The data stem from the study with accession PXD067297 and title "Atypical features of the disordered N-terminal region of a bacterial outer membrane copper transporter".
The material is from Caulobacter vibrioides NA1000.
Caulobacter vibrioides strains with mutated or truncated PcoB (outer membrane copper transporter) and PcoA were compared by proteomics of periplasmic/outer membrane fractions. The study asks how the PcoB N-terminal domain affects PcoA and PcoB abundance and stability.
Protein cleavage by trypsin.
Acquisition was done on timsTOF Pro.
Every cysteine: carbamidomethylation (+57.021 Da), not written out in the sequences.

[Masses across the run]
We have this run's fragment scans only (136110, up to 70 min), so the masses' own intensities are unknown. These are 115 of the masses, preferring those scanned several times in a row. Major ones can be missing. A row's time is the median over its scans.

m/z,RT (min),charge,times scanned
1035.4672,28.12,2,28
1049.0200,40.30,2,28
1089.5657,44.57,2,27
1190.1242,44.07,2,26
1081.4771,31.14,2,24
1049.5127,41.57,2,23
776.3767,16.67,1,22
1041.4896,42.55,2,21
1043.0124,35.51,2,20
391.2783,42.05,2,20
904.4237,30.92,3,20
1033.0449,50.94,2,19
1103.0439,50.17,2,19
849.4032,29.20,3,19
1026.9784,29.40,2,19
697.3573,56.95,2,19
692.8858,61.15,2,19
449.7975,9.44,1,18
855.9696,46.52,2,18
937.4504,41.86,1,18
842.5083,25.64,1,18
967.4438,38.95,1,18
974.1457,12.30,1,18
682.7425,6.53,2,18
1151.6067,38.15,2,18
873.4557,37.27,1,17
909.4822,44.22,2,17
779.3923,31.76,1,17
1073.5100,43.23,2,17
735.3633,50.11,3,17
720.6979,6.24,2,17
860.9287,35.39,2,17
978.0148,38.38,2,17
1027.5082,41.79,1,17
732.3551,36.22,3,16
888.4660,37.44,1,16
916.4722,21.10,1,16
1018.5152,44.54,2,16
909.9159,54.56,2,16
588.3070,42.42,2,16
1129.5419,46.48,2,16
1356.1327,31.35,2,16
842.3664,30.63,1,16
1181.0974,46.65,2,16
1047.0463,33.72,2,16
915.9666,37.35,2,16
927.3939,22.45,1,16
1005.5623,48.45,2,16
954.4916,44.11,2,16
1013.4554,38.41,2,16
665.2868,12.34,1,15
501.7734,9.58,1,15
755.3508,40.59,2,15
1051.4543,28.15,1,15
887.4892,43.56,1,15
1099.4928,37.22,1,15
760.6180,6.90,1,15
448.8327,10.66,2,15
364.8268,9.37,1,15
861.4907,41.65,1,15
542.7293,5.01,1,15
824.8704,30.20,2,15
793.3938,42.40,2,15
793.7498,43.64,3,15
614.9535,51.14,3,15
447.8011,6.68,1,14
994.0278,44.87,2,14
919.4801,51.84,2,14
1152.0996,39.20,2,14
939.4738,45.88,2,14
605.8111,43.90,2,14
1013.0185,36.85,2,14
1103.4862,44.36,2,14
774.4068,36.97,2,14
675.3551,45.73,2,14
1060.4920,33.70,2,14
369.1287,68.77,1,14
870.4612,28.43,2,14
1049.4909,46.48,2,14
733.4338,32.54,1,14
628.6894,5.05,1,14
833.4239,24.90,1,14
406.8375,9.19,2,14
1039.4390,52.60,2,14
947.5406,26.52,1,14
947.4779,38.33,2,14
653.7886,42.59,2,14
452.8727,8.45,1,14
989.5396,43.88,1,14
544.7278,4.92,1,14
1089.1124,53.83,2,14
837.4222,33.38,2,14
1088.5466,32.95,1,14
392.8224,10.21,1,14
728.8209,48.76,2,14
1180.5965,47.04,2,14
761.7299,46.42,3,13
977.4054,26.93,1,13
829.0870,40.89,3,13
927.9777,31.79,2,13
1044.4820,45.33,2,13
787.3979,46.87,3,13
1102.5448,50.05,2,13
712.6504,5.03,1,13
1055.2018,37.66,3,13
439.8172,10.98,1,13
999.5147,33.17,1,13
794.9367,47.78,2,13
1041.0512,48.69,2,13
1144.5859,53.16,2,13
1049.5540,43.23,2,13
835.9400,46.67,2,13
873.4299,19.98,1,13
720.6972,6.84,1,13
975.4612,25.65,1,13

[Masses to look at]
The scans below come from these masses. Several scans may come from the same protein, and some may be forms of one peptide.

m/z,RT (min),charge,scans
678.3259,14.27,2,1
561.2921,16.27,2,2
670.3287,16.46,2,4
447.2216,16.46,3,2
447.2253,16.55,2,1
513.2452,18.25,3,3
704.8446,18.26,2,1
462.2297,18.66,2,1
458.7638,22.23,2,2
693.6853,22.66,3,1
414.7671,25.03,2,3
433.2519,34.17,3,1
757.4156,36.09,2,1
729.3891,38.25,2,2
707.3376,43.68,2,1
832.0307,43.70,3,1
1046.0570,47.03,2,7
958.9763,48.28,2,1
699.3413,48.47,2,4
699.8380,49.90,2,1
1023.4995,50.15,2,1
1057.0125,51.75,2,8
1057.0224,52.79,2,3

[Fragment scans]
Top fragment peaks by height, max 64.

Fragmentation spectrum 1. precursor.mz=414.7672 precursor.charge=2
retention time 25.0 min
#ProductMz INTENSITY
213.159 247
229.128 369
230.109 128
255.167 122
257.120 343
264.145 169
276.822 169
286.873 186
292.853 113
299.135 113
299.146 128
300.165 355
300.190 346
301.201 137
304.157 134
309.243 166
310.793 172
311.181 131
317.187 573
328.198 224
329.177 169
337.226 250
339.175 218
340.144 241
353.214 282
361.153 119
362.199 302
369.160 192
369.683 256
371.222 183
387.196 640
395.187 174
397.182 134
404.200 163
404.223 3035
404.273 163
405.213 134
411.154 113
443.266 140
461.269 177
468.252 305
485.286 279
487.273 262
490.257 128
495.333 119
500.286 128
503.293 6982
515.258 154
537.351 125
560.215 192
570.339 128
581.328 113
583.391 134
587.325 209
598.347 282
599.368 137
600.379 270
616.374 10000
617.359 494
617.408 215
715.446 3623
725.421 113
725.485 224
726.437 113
Fragment annotation:
ion	m/z
y(3) +AAR	317.187
y(4) +S	404.223
y(5) +V	503.293
y(6) +I	616.374
y(7) +V	715.446
b(2) +IV	213.159
y(2)-17	229.128
y(3)-17	300.165
y(4)-17	387.196
y(5)-18	485.286
int IVS	300.190
Peptide call: IVIVSAAR - 99%

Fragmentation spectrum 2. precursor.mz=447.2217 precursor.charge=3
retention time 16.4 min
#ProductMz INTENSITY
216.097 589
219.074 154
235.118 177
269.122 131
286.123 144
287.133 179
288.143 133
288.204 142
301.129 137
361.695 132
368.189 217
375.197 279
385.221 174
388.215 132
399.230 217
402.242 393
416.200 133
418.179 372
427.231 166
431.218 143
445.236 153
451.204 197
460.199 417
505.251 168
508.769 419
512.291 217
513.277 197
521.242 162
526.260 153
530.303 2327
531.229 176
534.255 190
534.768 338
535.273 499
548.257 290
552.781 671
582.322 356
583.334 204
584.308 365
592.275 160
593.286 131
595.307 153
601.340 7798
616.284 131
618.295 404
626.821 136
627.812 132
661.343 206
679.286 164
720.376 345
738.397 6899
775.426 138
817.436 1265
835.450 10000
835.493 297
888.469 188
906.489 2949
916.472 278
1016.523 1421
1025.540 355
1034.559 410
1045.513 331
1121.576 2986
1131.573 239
Fragment annotation:
ion	m/z
y(2) +LR	288.204
y(3) +N	402.242
y(4) +Q	530.303
y(5) +A	601.340
y(6) +H	738.397
y(7) +P	835.450
y(8) +A	906.489
y(10) +SQ	1121.576
y(3)-17	385.221
y(4)-18	512.291
y(4)-17	513.277
y(5)-17	584.308
y(8)-17^2	445.236
y(10)-17^2	552.781
y(11)-17^2	618.295
int SQ	216.097
int PH	235.118
int SQA-18	269.122
int SQA	287.133
int AQNL	427.231
int HAQN	451.204
int PHAQN	548.257
int PHAQNL	661.343
Peptide call: SMSQAPHAQNLR - 99%

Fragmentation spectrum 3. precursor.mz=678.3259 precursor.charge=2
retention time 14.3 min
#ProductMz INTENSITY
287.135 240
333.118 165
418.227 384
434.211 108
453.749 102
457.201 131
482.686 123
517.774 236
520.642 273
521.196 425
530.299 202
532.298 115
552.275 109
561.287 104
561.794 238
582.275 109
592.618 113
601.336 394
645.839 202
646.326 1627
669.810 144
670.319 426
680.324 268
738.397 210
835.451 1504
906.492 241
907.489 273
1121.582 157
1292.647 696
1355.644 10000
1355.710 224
Compared with scan 2, this peptide measures about 15.99 Da heavier. Recurring here: that scan's y(4), y(5), y(6), y(7), y(8) and y(10).
Fragment annotation:
ion	m/z
y(4)	530.299
y(5) +A	601.336
y(6) +H	738.397
y(7) +P	835.451
y(7)^2	418.227
y(8) +A	906.492
y(8)^2	453.749
y(9)^2 +Q	517.774
y(10) +S	1121.582
y(10)^2	561.287
b(5)	521.196
y(10)-18^2	552.275
b(5)-64	457.201
b(11)-18^2	582.275
p-64^2	646.326
p-17^2	669.810
p	1355.644
int SQA	287.135
int QAPH	434.211
y(8) iso1	907.489
Peptide call: SM(ox)SQAPHAQNLR - 99%

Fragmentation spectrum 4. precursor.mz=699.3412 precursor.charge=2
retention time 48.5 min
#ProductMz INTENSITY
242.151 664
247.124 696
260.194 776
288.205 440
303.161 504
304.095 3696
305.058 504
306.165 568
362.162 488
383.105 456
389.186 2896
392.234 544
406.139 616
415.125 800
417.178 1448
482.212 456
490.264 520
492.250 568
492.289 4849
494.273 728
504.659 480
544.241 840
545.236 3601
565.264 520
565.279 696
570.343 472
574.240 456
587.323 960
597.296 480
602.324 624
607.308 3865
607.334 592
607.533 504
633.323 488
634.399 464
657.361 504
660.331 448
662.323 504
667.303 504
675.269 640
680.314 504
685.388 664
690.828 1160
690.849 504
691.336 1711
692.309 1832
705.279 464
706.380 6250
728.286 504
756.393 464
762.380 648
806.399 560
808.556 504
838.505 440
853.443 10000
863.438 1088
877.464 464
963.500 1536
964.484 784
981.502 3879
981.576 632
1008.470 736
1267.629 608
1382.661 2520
Fragment annotation:
ion	m/z
y(2) +IK	260.194
y(4) +TM	492.289
y(5) +D	607.308
y(6) +V	706.380
y(7) +F	853.443
y(8) +Q	981.502
b(3) +MGD	304.095
b(4) +L	417.178
b(5) +Q	545.236
b(6) +F	692.309
y(8)-18	963.500
y(8)-17	964.484
a(4)	389.186
p-17^2	690.828
int LQ	242.151
p-17^2 iso1	691.336
Peptide call: MGDLQFVDTMIK - 99%

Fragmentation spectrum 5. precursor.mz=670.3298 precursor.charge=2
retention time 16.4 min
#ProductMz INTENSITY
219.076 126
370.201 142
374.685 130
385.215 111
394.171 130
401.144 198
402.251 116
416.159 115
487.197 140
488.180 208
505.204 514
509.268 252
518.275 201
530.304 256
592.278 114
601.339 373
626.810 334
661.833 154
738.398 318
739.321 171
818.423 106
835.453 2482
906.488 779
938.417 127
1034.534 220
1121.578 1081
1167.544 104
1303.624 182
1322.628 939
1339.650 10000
The same neutral mass as scan 2, at another charge and at about the same time. Shared peaks include that scan's y(3), y(4), y(5), y(6), y(7), y(8) and y(10).
Fragment annotation:
ion	m/z
y(3) +NLR	402.251
y(4) +Q	530.304
y(5) +A	601.339
y(6) +H	738.398
y(7) +P	835.453
y(8) +A	906.488
y(9) +Q	1034.534
y(10) +S	1121.578
y(11)^2 +M	626.810
b(2) +SM	219.076
b(5) +SQA	505.204
b(7) +PH	739.321
b(9) +AQ	938.417
y(3)-17	385.215
y(7)-17	818.423
y(9)-17^2	509.268
b(4)-18	416.159
b(5)-18	487.197
b(5)-17	488.180
p	1339.650
Peptide call: SMSQAPHAQNLR - 99%

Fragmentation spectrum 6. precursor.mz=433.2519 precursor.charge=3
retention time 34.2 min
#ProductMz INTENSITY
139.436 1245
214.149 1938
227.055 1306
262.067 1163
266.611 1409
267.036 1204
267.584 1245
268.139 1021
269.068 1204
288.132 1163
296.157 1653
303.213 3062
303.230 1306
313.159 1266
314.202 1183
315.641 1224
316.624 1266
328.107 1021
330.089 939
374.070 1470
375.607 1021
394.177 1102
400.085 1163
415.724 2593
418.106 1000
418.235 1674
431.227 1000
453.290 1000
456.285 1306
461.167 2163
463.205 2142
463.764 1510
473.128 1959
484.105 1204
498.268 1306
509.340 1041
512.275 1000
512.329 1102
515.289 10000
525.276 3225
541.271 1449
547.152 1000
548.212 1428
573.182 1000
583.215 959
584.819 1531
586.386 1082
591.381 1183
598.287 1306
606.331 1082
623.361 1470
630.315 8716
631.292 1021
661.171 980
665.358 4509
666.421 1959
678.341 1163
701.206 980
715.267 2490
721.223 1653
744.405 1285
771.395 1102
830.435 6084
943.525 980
Fragment annotation:
ion	m/z
y(2) +KR	303.213
y(3) +D	418.235
y(4) +P	515.289
y(5) +D	630.315
y(7) +SI	830.435
y(7)^2	415.724
y(8) +I	943.525
y(4)-17	498.268
Peptide call: LQLISIDPDKR - 99%

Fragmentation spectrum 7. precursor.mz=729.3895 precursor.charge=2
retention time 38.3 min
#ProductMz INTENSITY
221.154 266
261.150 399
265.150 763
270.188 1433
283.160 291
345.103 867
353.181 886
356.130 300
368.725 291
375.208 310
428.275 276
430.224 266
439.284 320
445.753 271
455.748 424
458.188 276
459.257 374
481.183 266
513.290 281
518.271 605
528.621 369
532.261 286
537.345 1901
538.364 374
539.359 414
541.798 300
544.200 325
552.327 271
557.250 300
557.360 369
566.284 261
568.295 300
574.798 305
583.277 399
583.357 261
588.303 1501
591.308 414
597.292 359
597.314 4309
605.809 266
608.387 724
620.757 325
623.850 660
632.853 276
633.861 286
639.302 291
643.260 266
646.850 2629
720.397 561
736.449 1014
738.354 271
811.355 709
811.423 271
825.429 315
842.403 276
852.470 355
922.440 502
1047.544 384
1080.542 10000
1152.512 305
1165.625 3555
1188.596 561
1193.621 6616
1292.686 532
Fragment annotation:
ion	m/z
y(2) +VF	265.150
y(12)	1188.596
b(2) +IR	270.188
b(5) +PAV	537.345
b(6) +A	608.387
b(7) +Q	736.449
b(7)^2	368.725
b(11)	1080.542
b(12) +I	1193.621
b(12)^2	597.314
b(13) +V	1292.686
b(13)^2	646.850
b(9)-18^2	445.753
b(11)-17^2	532.261
b(12)-18^2	588.303
a(12)	1165.625
p-18^2	720.397
int DGGD	345.103
Peptide call: IRPAVAQDGGDIVF - 99%

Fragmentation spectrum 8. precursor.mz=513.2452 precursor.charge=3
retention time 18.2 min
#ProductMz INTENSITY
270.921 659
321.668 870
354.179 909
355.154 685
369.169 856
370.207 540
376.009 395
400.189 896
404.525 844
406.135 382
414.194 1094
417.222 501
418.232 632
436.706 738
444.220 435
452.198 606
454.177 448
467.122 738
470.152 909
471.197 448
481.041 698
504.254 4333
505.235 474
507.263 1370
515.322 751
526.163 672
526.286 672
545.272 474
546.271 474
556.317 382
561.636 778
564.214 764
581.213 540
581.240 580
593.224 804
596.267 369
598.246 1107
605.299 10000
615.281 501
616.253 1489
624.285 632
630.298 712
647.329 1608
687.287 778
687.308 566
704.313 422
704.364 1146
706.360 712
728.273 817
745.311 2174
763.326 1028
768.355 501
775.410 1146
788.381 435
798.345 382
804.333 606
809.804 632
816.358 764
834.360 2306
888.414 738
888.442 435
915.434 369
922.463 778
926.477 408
Fragment annotation:
ion	m/z
y(3) +QNR	417.222
y(4) +S	504.254
y(5) +T	605.299
y(6) +V	704.364
y(7) +A	775.410
y(8) +F	922.463
y(11)^2 +QDK	647.329
b(5)	616.253
b(6) +F	763.326
b(7) +A	834.360
y(3)-17	400.189
b(4)-18	470.152
b(5)-18	598.246
b(6)-18	745.311
b(7)-18	816.358
b(8)-18	915.434
Peptide call: EDQDKFAVTSQNR - 99%

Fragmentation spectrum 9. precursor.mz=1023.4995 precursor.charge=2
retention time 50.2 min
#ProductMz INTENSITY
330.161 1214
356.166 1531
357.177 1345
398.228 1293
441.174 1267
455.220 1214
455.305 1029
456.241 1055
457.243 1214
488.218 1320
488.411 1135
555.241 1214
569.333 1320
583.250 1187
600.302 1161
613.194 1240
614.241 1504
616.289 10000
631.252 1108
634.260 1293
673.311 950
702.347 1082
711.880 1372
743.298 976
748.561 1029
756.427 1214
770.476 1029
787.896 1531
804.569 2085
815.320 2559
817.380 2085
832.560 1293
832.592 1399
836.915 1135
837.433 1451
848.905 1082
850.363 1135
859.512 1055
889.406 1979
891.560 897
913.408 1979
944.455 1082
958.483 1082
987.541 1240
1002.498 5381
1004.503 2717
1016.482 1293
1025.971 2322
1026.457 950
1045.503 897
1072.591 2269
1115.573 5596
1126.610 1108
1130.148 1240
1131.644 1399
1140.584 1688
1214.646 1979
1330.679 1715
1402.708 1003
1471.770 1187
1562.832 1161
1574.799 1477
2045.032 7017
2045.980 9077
Fragment annotation:
ion	m/z
y(6)	616.289
y(8) +CL	889.406
y(9) +L	1002.498
y(10) +I	1115.573
y(11) +V	1214.646
y(14) +ADA	1471.770
y(16)^2 +NS	836.915
b(4)	488.218
b(3)-18	356.166
b(7)-18	743.298
b(8)-17	815.320
b(9)-18	913.408
p	2045.980
int ADAV	357.177
Peptide call: EMLNSADAVILCLPDDAAK - 90%

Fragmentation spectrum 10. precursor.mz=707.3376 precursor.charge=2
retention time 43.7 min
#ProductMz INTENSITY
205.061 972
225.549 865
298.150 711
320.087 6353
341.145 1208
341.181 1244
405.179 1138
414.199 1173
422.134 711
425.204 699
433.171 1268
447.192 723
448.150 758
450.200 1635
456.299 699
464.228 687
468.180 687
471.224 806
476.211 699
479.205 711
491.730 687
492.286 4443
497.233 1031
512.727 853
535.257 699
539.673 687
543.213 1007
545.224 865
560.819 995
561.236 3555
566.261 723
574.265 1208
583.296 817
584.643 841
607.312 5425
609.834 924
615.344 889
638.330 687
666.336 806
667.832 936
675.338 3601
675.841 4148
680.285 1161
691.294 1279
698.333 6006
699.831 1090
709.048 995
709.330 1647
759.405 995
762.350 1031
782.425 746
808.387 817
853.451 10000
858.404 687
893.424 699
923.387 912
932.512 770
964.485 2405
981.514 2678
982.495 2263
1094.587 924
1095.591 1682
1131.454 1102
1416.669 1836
Compared with scan 4, the neutral mass is about 15.99 Da heavier. Shared peaks include that scan's y(4), y(5), y(7) and y(8). Shifted by that mass: that scan's b(3) to 320.087, b(4) to 433.171, b(5) to 561.236.
Fragment annotation:
ion	m/z
y(4)	492.286
y(5) +D	607.312
y(7) +FV	853.451
y(8) +Q	981.514
y(9) +L	1094.587
b(2) +M(ox)G	205.061
b(3) +D	320.087
b(4) +L	433.171
b(5) +Q	561.236
y(8)-17	964.485
b(5)-64	497.233
b(5)-18	543.213
b(8)-64	858.404
a(4)	405.179
p-64^2	675.338
p-18^2	698.333
int GDLQ	414.199
int VDTM	447.192
p-64^2 iso1	675.841
Peptide call: M(ox)GDLQFVDTMIK - 99%

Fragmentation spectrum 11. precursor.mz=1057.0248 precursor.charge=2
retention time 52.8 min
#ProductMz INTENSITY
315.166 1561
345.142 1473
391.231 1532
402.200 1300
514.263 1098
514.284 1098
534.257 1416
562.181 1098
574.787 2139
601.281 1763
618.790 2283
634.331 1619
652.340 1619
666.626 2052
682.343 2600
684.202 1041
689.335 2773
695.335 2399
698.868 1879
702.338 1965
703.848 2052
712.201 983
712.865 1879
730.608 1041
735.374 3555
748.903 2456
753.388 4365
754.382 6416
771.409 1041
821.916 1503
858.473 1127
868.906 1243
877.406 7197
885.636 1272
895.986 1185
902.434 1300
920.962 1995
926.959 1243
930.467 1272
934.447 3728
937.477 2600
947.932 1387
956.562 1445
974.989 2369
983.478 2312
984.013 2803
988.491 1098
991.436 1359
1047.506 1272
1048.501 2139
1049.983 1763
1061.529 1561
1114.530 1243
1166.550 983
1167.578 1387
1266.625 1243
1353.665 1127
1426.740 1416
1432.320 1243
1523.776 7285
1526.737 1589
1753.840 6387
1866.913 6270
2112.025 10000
Fragment annotation:
ion	m/z
y(6)	689.335
y(10)	1061.529
b(6)	652.340
b(7) +T	753.388
b(9) +PS	937.477
b(12) +DIT	1266.625
b(13) +S	1353.665
b(14)^2 +A	712.865
b(15) +V	1523.776
b(17) +DD	1753.840
b(17)^2	877.406
b(18) +I	1866.913
b(19)^2 +V	983.478
b(6)-18	634.331
b(7)-18	735.374
b(11)-17^2	574.787
b(14)-18^2	703.848
b(17)-17^2	868.906
b(19)-17^2	974.989
p-17^2	1048.501
int NSL	315.166
int PSDITS	601.281
Peptide call: THVNSLTPSDITSAVDDIVE - 99%

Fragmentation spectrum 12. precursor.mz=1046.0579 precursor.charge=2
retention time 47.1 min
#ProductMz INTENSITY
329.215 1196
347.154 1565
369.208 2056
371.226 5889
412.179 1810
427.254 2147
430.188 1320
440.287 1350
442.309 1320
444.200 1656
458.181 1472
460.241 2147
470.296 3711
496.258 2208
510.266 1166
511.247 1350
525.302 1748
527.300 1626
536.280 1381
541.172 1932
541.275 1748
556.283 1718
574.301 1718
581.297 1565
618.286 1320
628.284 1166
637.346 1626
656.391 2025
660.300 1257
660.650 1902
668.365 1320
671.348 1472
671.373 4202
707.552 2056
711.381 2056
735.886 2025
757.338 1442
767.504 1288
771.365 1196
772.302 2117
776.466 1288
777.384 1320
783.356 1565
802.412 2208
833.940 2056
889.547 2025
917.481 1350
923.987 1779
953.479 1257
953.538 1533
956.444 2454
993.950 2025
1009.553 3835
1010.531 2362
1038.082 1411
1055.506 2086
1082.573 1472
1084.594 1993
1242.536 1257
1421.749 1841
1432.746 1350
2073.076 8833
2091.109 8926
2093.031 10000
Fragment annotation:
ion	m/z
y(4)	510.266
y(7) +DAS	783.356
y(17)^2	917.481
y(19)^2 +VS	1010.531
b(4)	371.226
b(5) +V	470.296
b(7) +SN	671.373
b(11)	1082.573
y(15)-18^2	802.412
Peptide call: AVSLVSNPNTVIIDASTAYR - 50%

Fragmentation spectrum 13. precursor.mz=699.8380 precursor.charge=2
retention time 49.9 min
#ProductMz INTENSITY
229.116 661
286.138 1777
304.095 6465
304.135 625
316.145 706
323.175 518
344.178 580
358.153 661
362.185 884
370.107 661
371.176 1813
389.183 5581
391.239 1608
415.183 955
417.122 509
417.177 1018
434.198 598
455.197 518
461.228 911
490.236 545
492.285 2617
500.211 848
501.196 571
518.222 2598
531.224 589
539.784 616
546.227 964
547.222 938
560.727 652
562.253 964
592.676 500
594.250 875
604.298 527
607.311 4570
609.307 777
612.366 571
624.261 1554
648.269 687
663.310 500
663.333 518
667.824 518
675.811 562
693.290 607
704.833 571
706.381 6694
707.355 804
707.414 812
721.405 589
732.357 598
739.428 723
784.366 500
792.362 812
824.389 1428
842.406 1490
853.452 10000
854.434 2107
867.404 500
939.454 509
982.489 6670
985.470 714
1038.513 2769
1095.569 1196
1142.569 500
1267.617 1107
Compared with scan 4, the neutral mass is about 0.99 Da heavier. Recurring here: scan 4's b(3), b(4), y(4), y(5), y(6) and y(7). Moved by the same mass: scan 4's b(5) to 546.227, b(6) to 693.290, y(8) to 982.489.
Fragment annotation:
ion	m/z
y(3) +MIK	391.239
y(4) +T	492.285
y(5) +D	607.311
y(6) +V	706.381
y(7) +F	853.452
y(8) +Q(deam)	982.489
y(9) +L	1095.569
y(11) +GD	1267.617
b(3) +MGD	304.095
b(4) +L	417.177
b(5) +Q(deam)	546.227
b(6) +F	693.290
b(7) +V	792.362
y(9)-17^2	539.784
a(4)	389.183
int DL	229.116
int GDL	286.138
int GDLQ(deam)	415.183
Peptide call: MGDLQ(deam)FVDTMIK - 99%

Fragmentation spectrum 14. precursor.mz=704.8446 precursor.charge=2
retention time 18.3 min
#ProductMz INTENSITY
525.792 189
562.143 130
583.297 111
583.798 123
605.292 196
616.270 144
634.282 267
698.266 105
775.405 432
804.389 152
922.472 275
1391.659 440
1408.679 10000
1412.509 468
Compared with scan 8, this peptide measures about 129.04 Da lighter. The peaks in common include that scan's y(5), y(7) and y(8). Shifted by that mass: scan 8's b(6) to 634.282 (b(5) here).
Fragment annotation:
ion	m/z
y(5)	605.292
y(7) +AV	775.405
y(8) +F	922.472
y(9)^2 +K	525.792
y(10)^2 +D	583.297
b(5)	634.282
b(7) +AV	804.389
b(5)-18	616.270
p	1408.679
y(10)^2 iso1	583.798
Peptide call: DQDKFAVTSQNR - 90%

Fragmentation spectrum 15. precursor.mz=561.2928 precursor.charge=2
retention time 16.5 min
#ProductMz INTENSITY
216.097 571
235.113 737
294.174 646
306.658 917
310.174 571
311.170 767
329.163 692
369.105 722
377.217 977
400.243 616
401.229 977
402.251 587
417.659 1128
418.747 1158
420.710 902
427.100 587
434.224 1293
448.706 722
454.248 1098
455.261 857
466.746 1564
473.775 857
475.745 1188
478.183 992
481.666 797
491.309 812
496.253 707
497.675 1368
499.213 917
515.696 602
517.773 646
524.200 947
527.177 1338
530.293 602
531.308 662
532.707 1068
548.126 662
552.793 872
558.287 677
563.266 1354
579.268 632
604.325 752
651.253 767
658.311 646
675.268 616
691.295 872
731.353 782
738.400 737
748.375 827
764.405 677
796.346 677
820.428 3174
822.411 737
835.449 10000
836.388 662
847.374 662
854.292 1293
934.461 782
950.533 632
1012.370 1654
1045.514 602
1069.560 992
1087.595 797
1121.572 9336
Relative to scan 2, the neutral mass is about 218.07 Da lighter. Recurring here: scan 2's y(3), y(6) and y(7).
Fragment annotation:
ion	m/z
y(3) +NLR	402.251
y(6) +HAQ	738.400
y(7) +P	835.449
y(9)^2 +QA	517.773
b(2) +SQ	216.097
p	1121.572
Peptide call: SQAPHAQNLR - 98%

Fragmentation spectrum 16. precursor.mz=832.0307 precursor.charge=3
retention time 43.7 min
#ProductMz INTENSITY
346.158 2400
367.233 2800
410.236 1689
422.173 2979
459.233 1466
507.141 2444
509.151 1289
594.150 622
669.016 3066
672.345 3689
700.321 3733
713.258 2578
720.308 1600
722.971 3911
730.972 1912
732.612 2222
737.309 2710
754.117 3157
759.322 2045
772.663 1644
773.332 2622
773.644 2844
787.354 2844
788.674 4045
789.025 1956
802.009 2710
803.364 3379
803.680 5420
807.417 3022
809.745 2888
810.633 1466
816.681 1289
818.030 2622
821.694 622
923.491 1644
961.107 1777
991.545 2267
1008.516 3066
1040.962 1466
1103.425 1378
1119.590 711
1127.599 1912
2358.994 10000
Fragment annotation: -
Peptide call: unknown

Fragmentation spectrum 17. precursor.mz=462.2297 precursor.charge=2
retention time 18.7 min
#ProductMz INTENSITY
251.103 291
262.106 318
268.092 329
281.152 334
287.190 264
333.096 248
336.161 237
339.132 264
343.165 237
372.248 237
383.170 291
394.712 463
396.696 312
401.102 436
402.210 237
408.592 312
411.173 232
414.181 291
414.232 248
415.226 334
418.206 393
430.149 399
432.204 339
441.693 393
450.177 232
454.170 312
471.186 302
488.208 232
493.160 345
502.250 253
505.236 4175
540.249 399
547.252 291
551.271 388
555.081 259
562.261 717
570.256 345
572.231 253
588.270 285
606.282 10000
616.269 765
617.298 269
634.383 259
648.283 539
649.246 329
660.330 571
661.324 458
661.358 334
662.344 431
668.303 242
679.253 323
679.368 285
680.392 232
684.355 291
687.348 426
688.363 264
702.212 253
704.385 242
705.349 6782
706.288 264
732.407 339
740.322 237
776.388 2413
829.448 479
Fragment annotation:
ion	m/z
y(3) +Q(deam)NR	418.206
y(4) +S	505.236
y(5) +T	606.282
y(6) +V	705.349
y(7) +A	776.388
y(4)-17	488.208
y(5)-18	588.270
y(6)-18	687.348
b(6)-18	617.298
Peptide call: FAVTSQ(deam)NR - 60%; or FAVTSQN(deam)R - 35%
These differ only in where the modification sits.

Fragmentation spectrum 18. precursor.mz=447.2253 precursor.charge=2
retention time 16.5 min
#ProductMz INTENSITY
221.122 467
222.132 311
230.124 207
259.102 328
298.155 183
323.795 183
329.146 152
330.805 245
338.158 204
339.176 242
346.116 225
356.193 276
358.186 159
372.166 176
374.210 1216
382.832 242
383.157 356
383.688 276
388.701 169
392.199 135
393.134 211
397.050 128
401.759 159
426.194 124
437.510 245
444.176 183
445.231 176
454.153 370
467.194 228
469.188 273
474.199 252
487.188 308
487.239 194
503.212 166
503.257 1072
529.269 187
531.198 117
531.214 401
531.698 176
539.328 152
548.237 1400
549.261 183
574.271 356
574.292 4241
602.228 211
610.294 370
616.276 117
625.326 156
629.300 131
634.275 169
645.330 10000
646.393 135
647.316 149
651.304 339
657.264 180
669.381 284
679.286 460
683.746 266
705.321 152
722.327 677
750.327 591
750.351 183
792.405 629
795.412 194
Fragment annotation:
ion	m/z
y(3) +QAR	374.210
y(4) +E	503.257
y(5) +A	574.292
y(6) +A	645.330
y(7) +F	792.405
int AEQ	329.146
Peptide call: TFAAEQAR - 99%

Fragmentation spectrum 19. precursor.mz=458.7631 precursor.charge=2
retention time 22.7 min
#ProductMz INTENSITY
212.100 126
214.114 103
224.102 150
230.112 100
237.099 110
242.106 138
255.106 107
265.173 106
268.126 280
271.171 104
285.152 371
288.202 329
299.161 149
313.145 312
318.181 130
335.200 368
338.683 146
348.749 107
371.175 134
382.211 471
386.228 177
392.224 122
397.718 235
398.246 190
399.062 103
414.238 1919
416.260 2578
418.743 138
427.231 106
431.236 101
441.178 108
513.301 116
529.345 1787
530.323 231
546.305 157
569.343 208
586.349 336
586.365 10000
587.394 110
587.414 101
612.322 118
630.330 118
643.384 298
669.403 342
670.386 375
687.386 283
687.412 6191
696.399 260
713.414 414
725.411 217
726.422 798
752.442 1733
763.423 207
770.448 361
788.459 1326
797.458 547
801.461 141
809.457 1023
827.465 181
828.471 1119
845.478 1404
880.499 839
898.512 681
Fragment annotation:
ion	m/z
y(2) +IR	288.202
y(3) +Q	416.260
y(4) +L	529.345
y(4)^2	265.173
y(5) +G	586.365
y(6) +T	687.412
y(7) +T	788.459
y(8) +G	845.478
b(3) +AGT	230.112
y(3)-18	398.246
y(5)-17	569.343
y(6)-18	669.403
y(6)-17	670.386
y(7)-18	770.448
y(8)-18	827.465
y(8)-18^2	414.238
b(3)-18	212.100
Peptide call: AGTTGLQIR - 99%

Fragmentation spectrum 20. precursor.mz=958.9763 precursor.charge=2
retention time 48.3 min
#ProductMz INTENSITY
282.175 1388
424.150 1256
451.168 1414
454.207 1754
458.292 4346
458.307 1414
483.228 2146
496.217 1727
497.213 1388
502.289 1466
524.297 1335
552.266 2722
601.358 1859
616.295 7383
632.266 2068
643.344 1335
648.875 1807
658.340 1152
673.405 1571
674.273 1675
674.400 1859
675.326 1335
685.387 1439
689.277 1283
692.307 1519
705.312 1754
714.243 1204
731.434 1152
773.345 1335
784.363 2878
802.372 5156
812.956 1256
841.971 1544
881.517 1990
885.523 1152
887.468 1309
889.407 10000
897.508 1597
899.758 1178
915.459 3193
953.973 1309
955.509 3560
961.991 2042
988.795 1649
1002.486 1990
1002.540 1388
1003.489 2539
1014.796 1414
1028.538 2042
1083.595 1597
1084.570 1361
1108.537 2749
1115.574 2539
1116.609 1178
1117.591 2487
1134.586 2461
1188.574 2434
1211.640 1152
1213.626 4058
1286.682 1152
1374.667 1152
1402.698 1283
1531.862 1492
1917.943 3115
Against scan 9, this peptide measures about 129.05 Da lighter. Shared peaks include that scan's y(6), y(8), y(9) and y(10).
Fragment annotation:
ion	m/z
y(6)	616.295
y(8) +CL	889.407
y(9) +L	1002.486
y(10) +I	1115.574
y(12)^2 +AV	643.344
b(6)	632.266
b(8) +AV	802.372
b(9) +I	915.459
b(10) +L	1028.538
b(11) +C	1188.574
b(8)-18	784.363
a(9)	887.468
Peptide call: MLNSADAVILCLPDDAAK - 90%

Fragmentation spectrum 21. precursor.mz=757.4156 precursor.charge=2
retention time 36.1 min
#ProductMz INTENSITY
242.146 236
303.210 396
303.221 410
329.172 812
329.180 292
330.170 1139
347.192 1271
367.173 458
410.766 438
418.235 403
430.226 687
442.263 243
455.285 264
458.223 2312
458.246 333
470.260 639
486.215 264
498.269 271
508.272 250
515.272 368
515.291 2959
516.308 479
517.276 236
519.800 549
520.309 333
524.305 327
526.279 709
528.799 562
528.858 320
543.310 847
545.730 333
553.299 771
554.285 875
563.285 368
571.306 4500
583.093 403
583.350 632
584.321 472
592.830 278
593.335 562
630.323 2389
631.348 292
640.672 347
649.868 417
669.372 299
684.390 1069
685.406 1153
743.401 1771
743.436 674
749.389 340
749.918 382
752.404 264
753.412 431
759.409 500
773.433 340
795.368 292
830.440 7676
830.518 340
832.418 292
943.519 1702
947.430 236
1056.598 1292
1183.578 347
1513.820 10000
Compared with scan 6, the neutral mass is about 216.08 Da heavier. Shared peaks include that scan's y(2), y(3), y(4), y(5), y(7) and y(8).
Fragment annotation:
ion	m/z
y(2) +KR	303.210
y(3) +D	418.235
y(4) +P	515.291
y(5) +D	630.323
y(6) +I	743.401
y(7) +S	830.440
y(8) +I	943.519
y(9) +L	1056.598
y(9)^2	528.799
y(10)^2 +Q	592.830
b(3) +TDL	330.170
b(4) +Q	458.223
b(5) +L	571.306
b(6) +I	684.390
y(4)-17	498.269
y(9)-18^2	519.800
y(10)-17^2	584.321
b(5)-18	553.299
b(5)-17	554.285
b(7)-18	753.412
a(4)	430.226
a(5)	543.310
p	1513.820
int QLIS	442.263
int DLQL	470.260
Peptide call: TDLQLISIDPDKR - 99%

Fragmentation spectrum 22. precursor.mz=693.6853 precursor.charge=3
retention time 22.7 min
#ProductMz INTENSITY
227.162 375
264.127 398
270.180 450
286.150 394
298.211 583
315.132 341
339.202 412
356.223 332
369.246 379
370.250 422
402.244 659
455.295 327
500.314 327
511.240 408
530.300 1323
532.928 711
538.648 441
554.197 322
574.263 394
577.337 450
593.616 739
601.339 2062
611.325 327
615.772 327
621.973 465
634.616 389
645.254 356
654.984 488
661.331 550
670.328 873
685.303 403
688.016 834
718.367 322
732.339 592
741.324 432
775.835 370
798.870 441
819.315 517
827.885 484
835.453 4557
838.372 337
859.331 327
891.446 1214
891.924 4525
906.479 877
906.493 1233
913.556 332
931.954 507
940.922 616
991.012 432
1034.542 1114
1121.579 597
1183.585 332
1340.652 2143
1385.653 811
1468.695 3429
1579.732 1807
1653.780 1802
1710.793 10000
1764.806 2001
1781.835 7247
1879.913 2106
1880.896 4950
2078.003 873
Relative to scan 5, the neutral mass is about 739.39 Da heavier. The peaks in common include scan 5's y(3), y(4), y(5), y(7), y(8), y(9) and y(10).
Fragment annotation:
ion	m/z
y(3) +NLR	402.244
y(4) +Q	530.300
y(5) +A	601.339
y(7) +PH	835.453
y(8) +A	906.493
y(9) +Q	1034.542
y(10) +S	1121.579
y(12)^2 +SM	670.328
y(13) +E	1468.695
y(14)^2 +Q	798.870
y(15) +G	1653.780
y(16) +G	1710.793
y(17) +A	1781.835
y(18) +V	1880.896
b(3) +VVV	298.211
b(4) +A	369.246
y(12)-18^2	661.331
y(14)-17	1579.732
y(17)-17	1764.806
y(18)-18^2	931.954
p-17^3	688.016
int VVA	270.180
Peptide call: VVVAGGQESMSQAPHAQNLR - 99%

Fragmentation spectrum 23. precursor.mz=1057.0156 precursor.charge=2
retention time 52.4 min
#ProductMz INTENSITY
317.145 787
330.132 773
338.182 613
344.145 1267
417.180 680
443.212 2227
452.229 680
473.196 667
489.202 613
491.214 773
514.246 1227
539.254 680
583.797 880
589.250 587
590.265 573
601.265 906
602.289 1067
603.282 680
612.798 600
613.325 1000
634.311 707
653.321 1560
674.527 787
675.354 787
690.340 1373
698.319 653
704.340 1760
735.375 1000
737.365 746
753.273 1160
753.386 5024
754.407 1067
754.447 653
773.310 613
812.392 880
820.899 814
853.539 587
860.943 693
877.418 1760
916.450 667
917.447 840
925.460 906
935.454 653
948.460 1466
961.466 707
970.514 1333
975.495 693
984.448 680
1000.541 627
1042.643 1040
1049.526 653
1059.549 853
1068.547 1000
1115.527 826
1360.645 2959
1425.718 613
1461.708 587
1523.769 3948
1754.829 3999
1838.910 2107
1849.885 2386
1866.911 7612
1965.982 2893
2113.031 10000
Same precursor as scan 11 and at about the same time. The peaks in common include scan 11's b(7), b(15), b(17)^2 and b(18).
Fragment annotation:
ion	m/z
y(5)	590.265
y(9)	948.460
y(13)	1360.645
y(14) +T	1461.708
b(3) +THV	338.182
b(4) +N	452.229
b(5) +S	539.254
b(7) +LT	753.386
b(15)	1523.769
b(17)^2 +DD	877.418
b(18) +I	1866.911
b(19) +V	1965.982
b(7)-18	735.375
b(14)-17^2	704.340
b(18)-17	1849.885
b(18)-17^2	925.460
a(18)	1838.910
p	2113.031
int VDD	330.132
int DDI	344.145
int VDDI	443.212
Peptide call: THVNSLTPSDITSAVDDIVE - 99%

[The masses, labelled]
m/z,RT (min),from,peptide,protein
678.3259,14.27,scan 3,SM(ox)SQAPHAQNLR,Acetyl-CoA acetyltransferase (A0A0H3C5Q0)
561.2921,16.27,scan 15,SQAPHAQNLR,Acetyl-CoA acetyltransferase (A0A0H3C5Q0)
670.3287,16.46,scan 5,SMSQAPHAQNLR,Acetyl-CoA acetyltransferase (A0A0H3C5Q0)
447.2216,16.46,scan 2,SMSQAPHAQNLR,Acetyl-CoA acetyltransferase (A0A0H3C5Q0)
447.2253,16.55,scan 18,TFAAEQAR,DUF883 domain-containing protein (A0A0H3CDR1)
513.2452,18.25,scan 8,EDQDKFAVTSQNR,Acetyl-CoA acetyltransferase (A0A0H3C5Q0)
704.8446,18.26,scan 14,DQDKFAVTSQNR,Acetyl-CoA acetyltransferase (A0A0H3C5Q0)
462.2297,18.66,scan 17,FAVTSQ(deam)NR (site uncertain),Acetyl-CoA acetyltransferase (A0A0H3C5Q0)
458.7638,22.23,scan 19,AGTTGLQIR,argC
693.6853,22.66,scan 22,VVVAGGQESMSQAPHAQNLR,Acetyl-CoA acetyltransferase (A0A0H3C5Q0)
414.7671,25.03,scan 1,IVIVSAAR,Acetyl-CoA acetyltransferase (A0A0H3C5Q0)
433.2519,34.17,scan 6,LQLISIDPDKR,argC
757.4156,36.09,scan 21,TDLQLISIDPDKR,argC
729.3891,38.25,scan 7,IRPAVAQDGGDIVF,Mitochondrial-type Fe-S cluster assembly protein NFU (A0A0H3C5V1)
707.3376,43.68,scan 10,M(ox)GDLQFVDTMIK,Acetyl-CoA acetyltransferase (A0A0H3C5Q0)
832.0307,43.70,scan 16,unknown,-
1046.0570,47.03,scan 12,AVSLVSNPNTVIIDASTAYR (only a guess),"argC, if the peptide is right"
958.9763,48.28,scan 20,MLNSADAVILCLPDDAAK,argC
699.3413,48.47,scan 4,MGDLQFVDTMIK,Acetyl-CoA acetyltransferase (A0A0H3C5Q0)
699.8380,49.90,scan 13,MGDLQ(deam)FVDTMIK,Acetyl-CoA acetyltransferase (A0A0H3C5Q0)
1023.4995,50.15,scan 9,EMLNSADAVILCLPDDAAK,argC
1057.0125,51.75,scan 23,THVNSLTPSDITSAVDDIVE,DUF883 domain-containing protein (A0A0H3CDR1)
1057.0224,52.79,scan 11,THVNSLTPSDITSAVDDIVE,DUF883 domain-containing protein (A0A0H3CDR1)

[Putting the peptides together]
- Scans 1, 2, 3, 4, 5, 8, 10, 13, 14, 15, 17 and 22: 8 peptides of Acetyl-CoA acetyltransferase (CCNA_00544, A0A0H3C5Q0). These scans cover residues 4-11, 109-128, 133-144 and 172-184 of its 391 residues.
- Scans 6, 9, 19, 20 and 21: 5 peptides of N-acetyl-gamma-glutamyl-phosphate reductase (argC, B8H555). These scans cover residues 13-21, 28-40 and 48-66 of its 317 residues. Scan 12 may belong here too.
- Scans 11, 18 and 23: 2 peptides of DUF883 domain-containing protein (CCNA_03579, A0A0H3CDR1). These scans cover residues 2-21 and 50-57 of its 102 residues.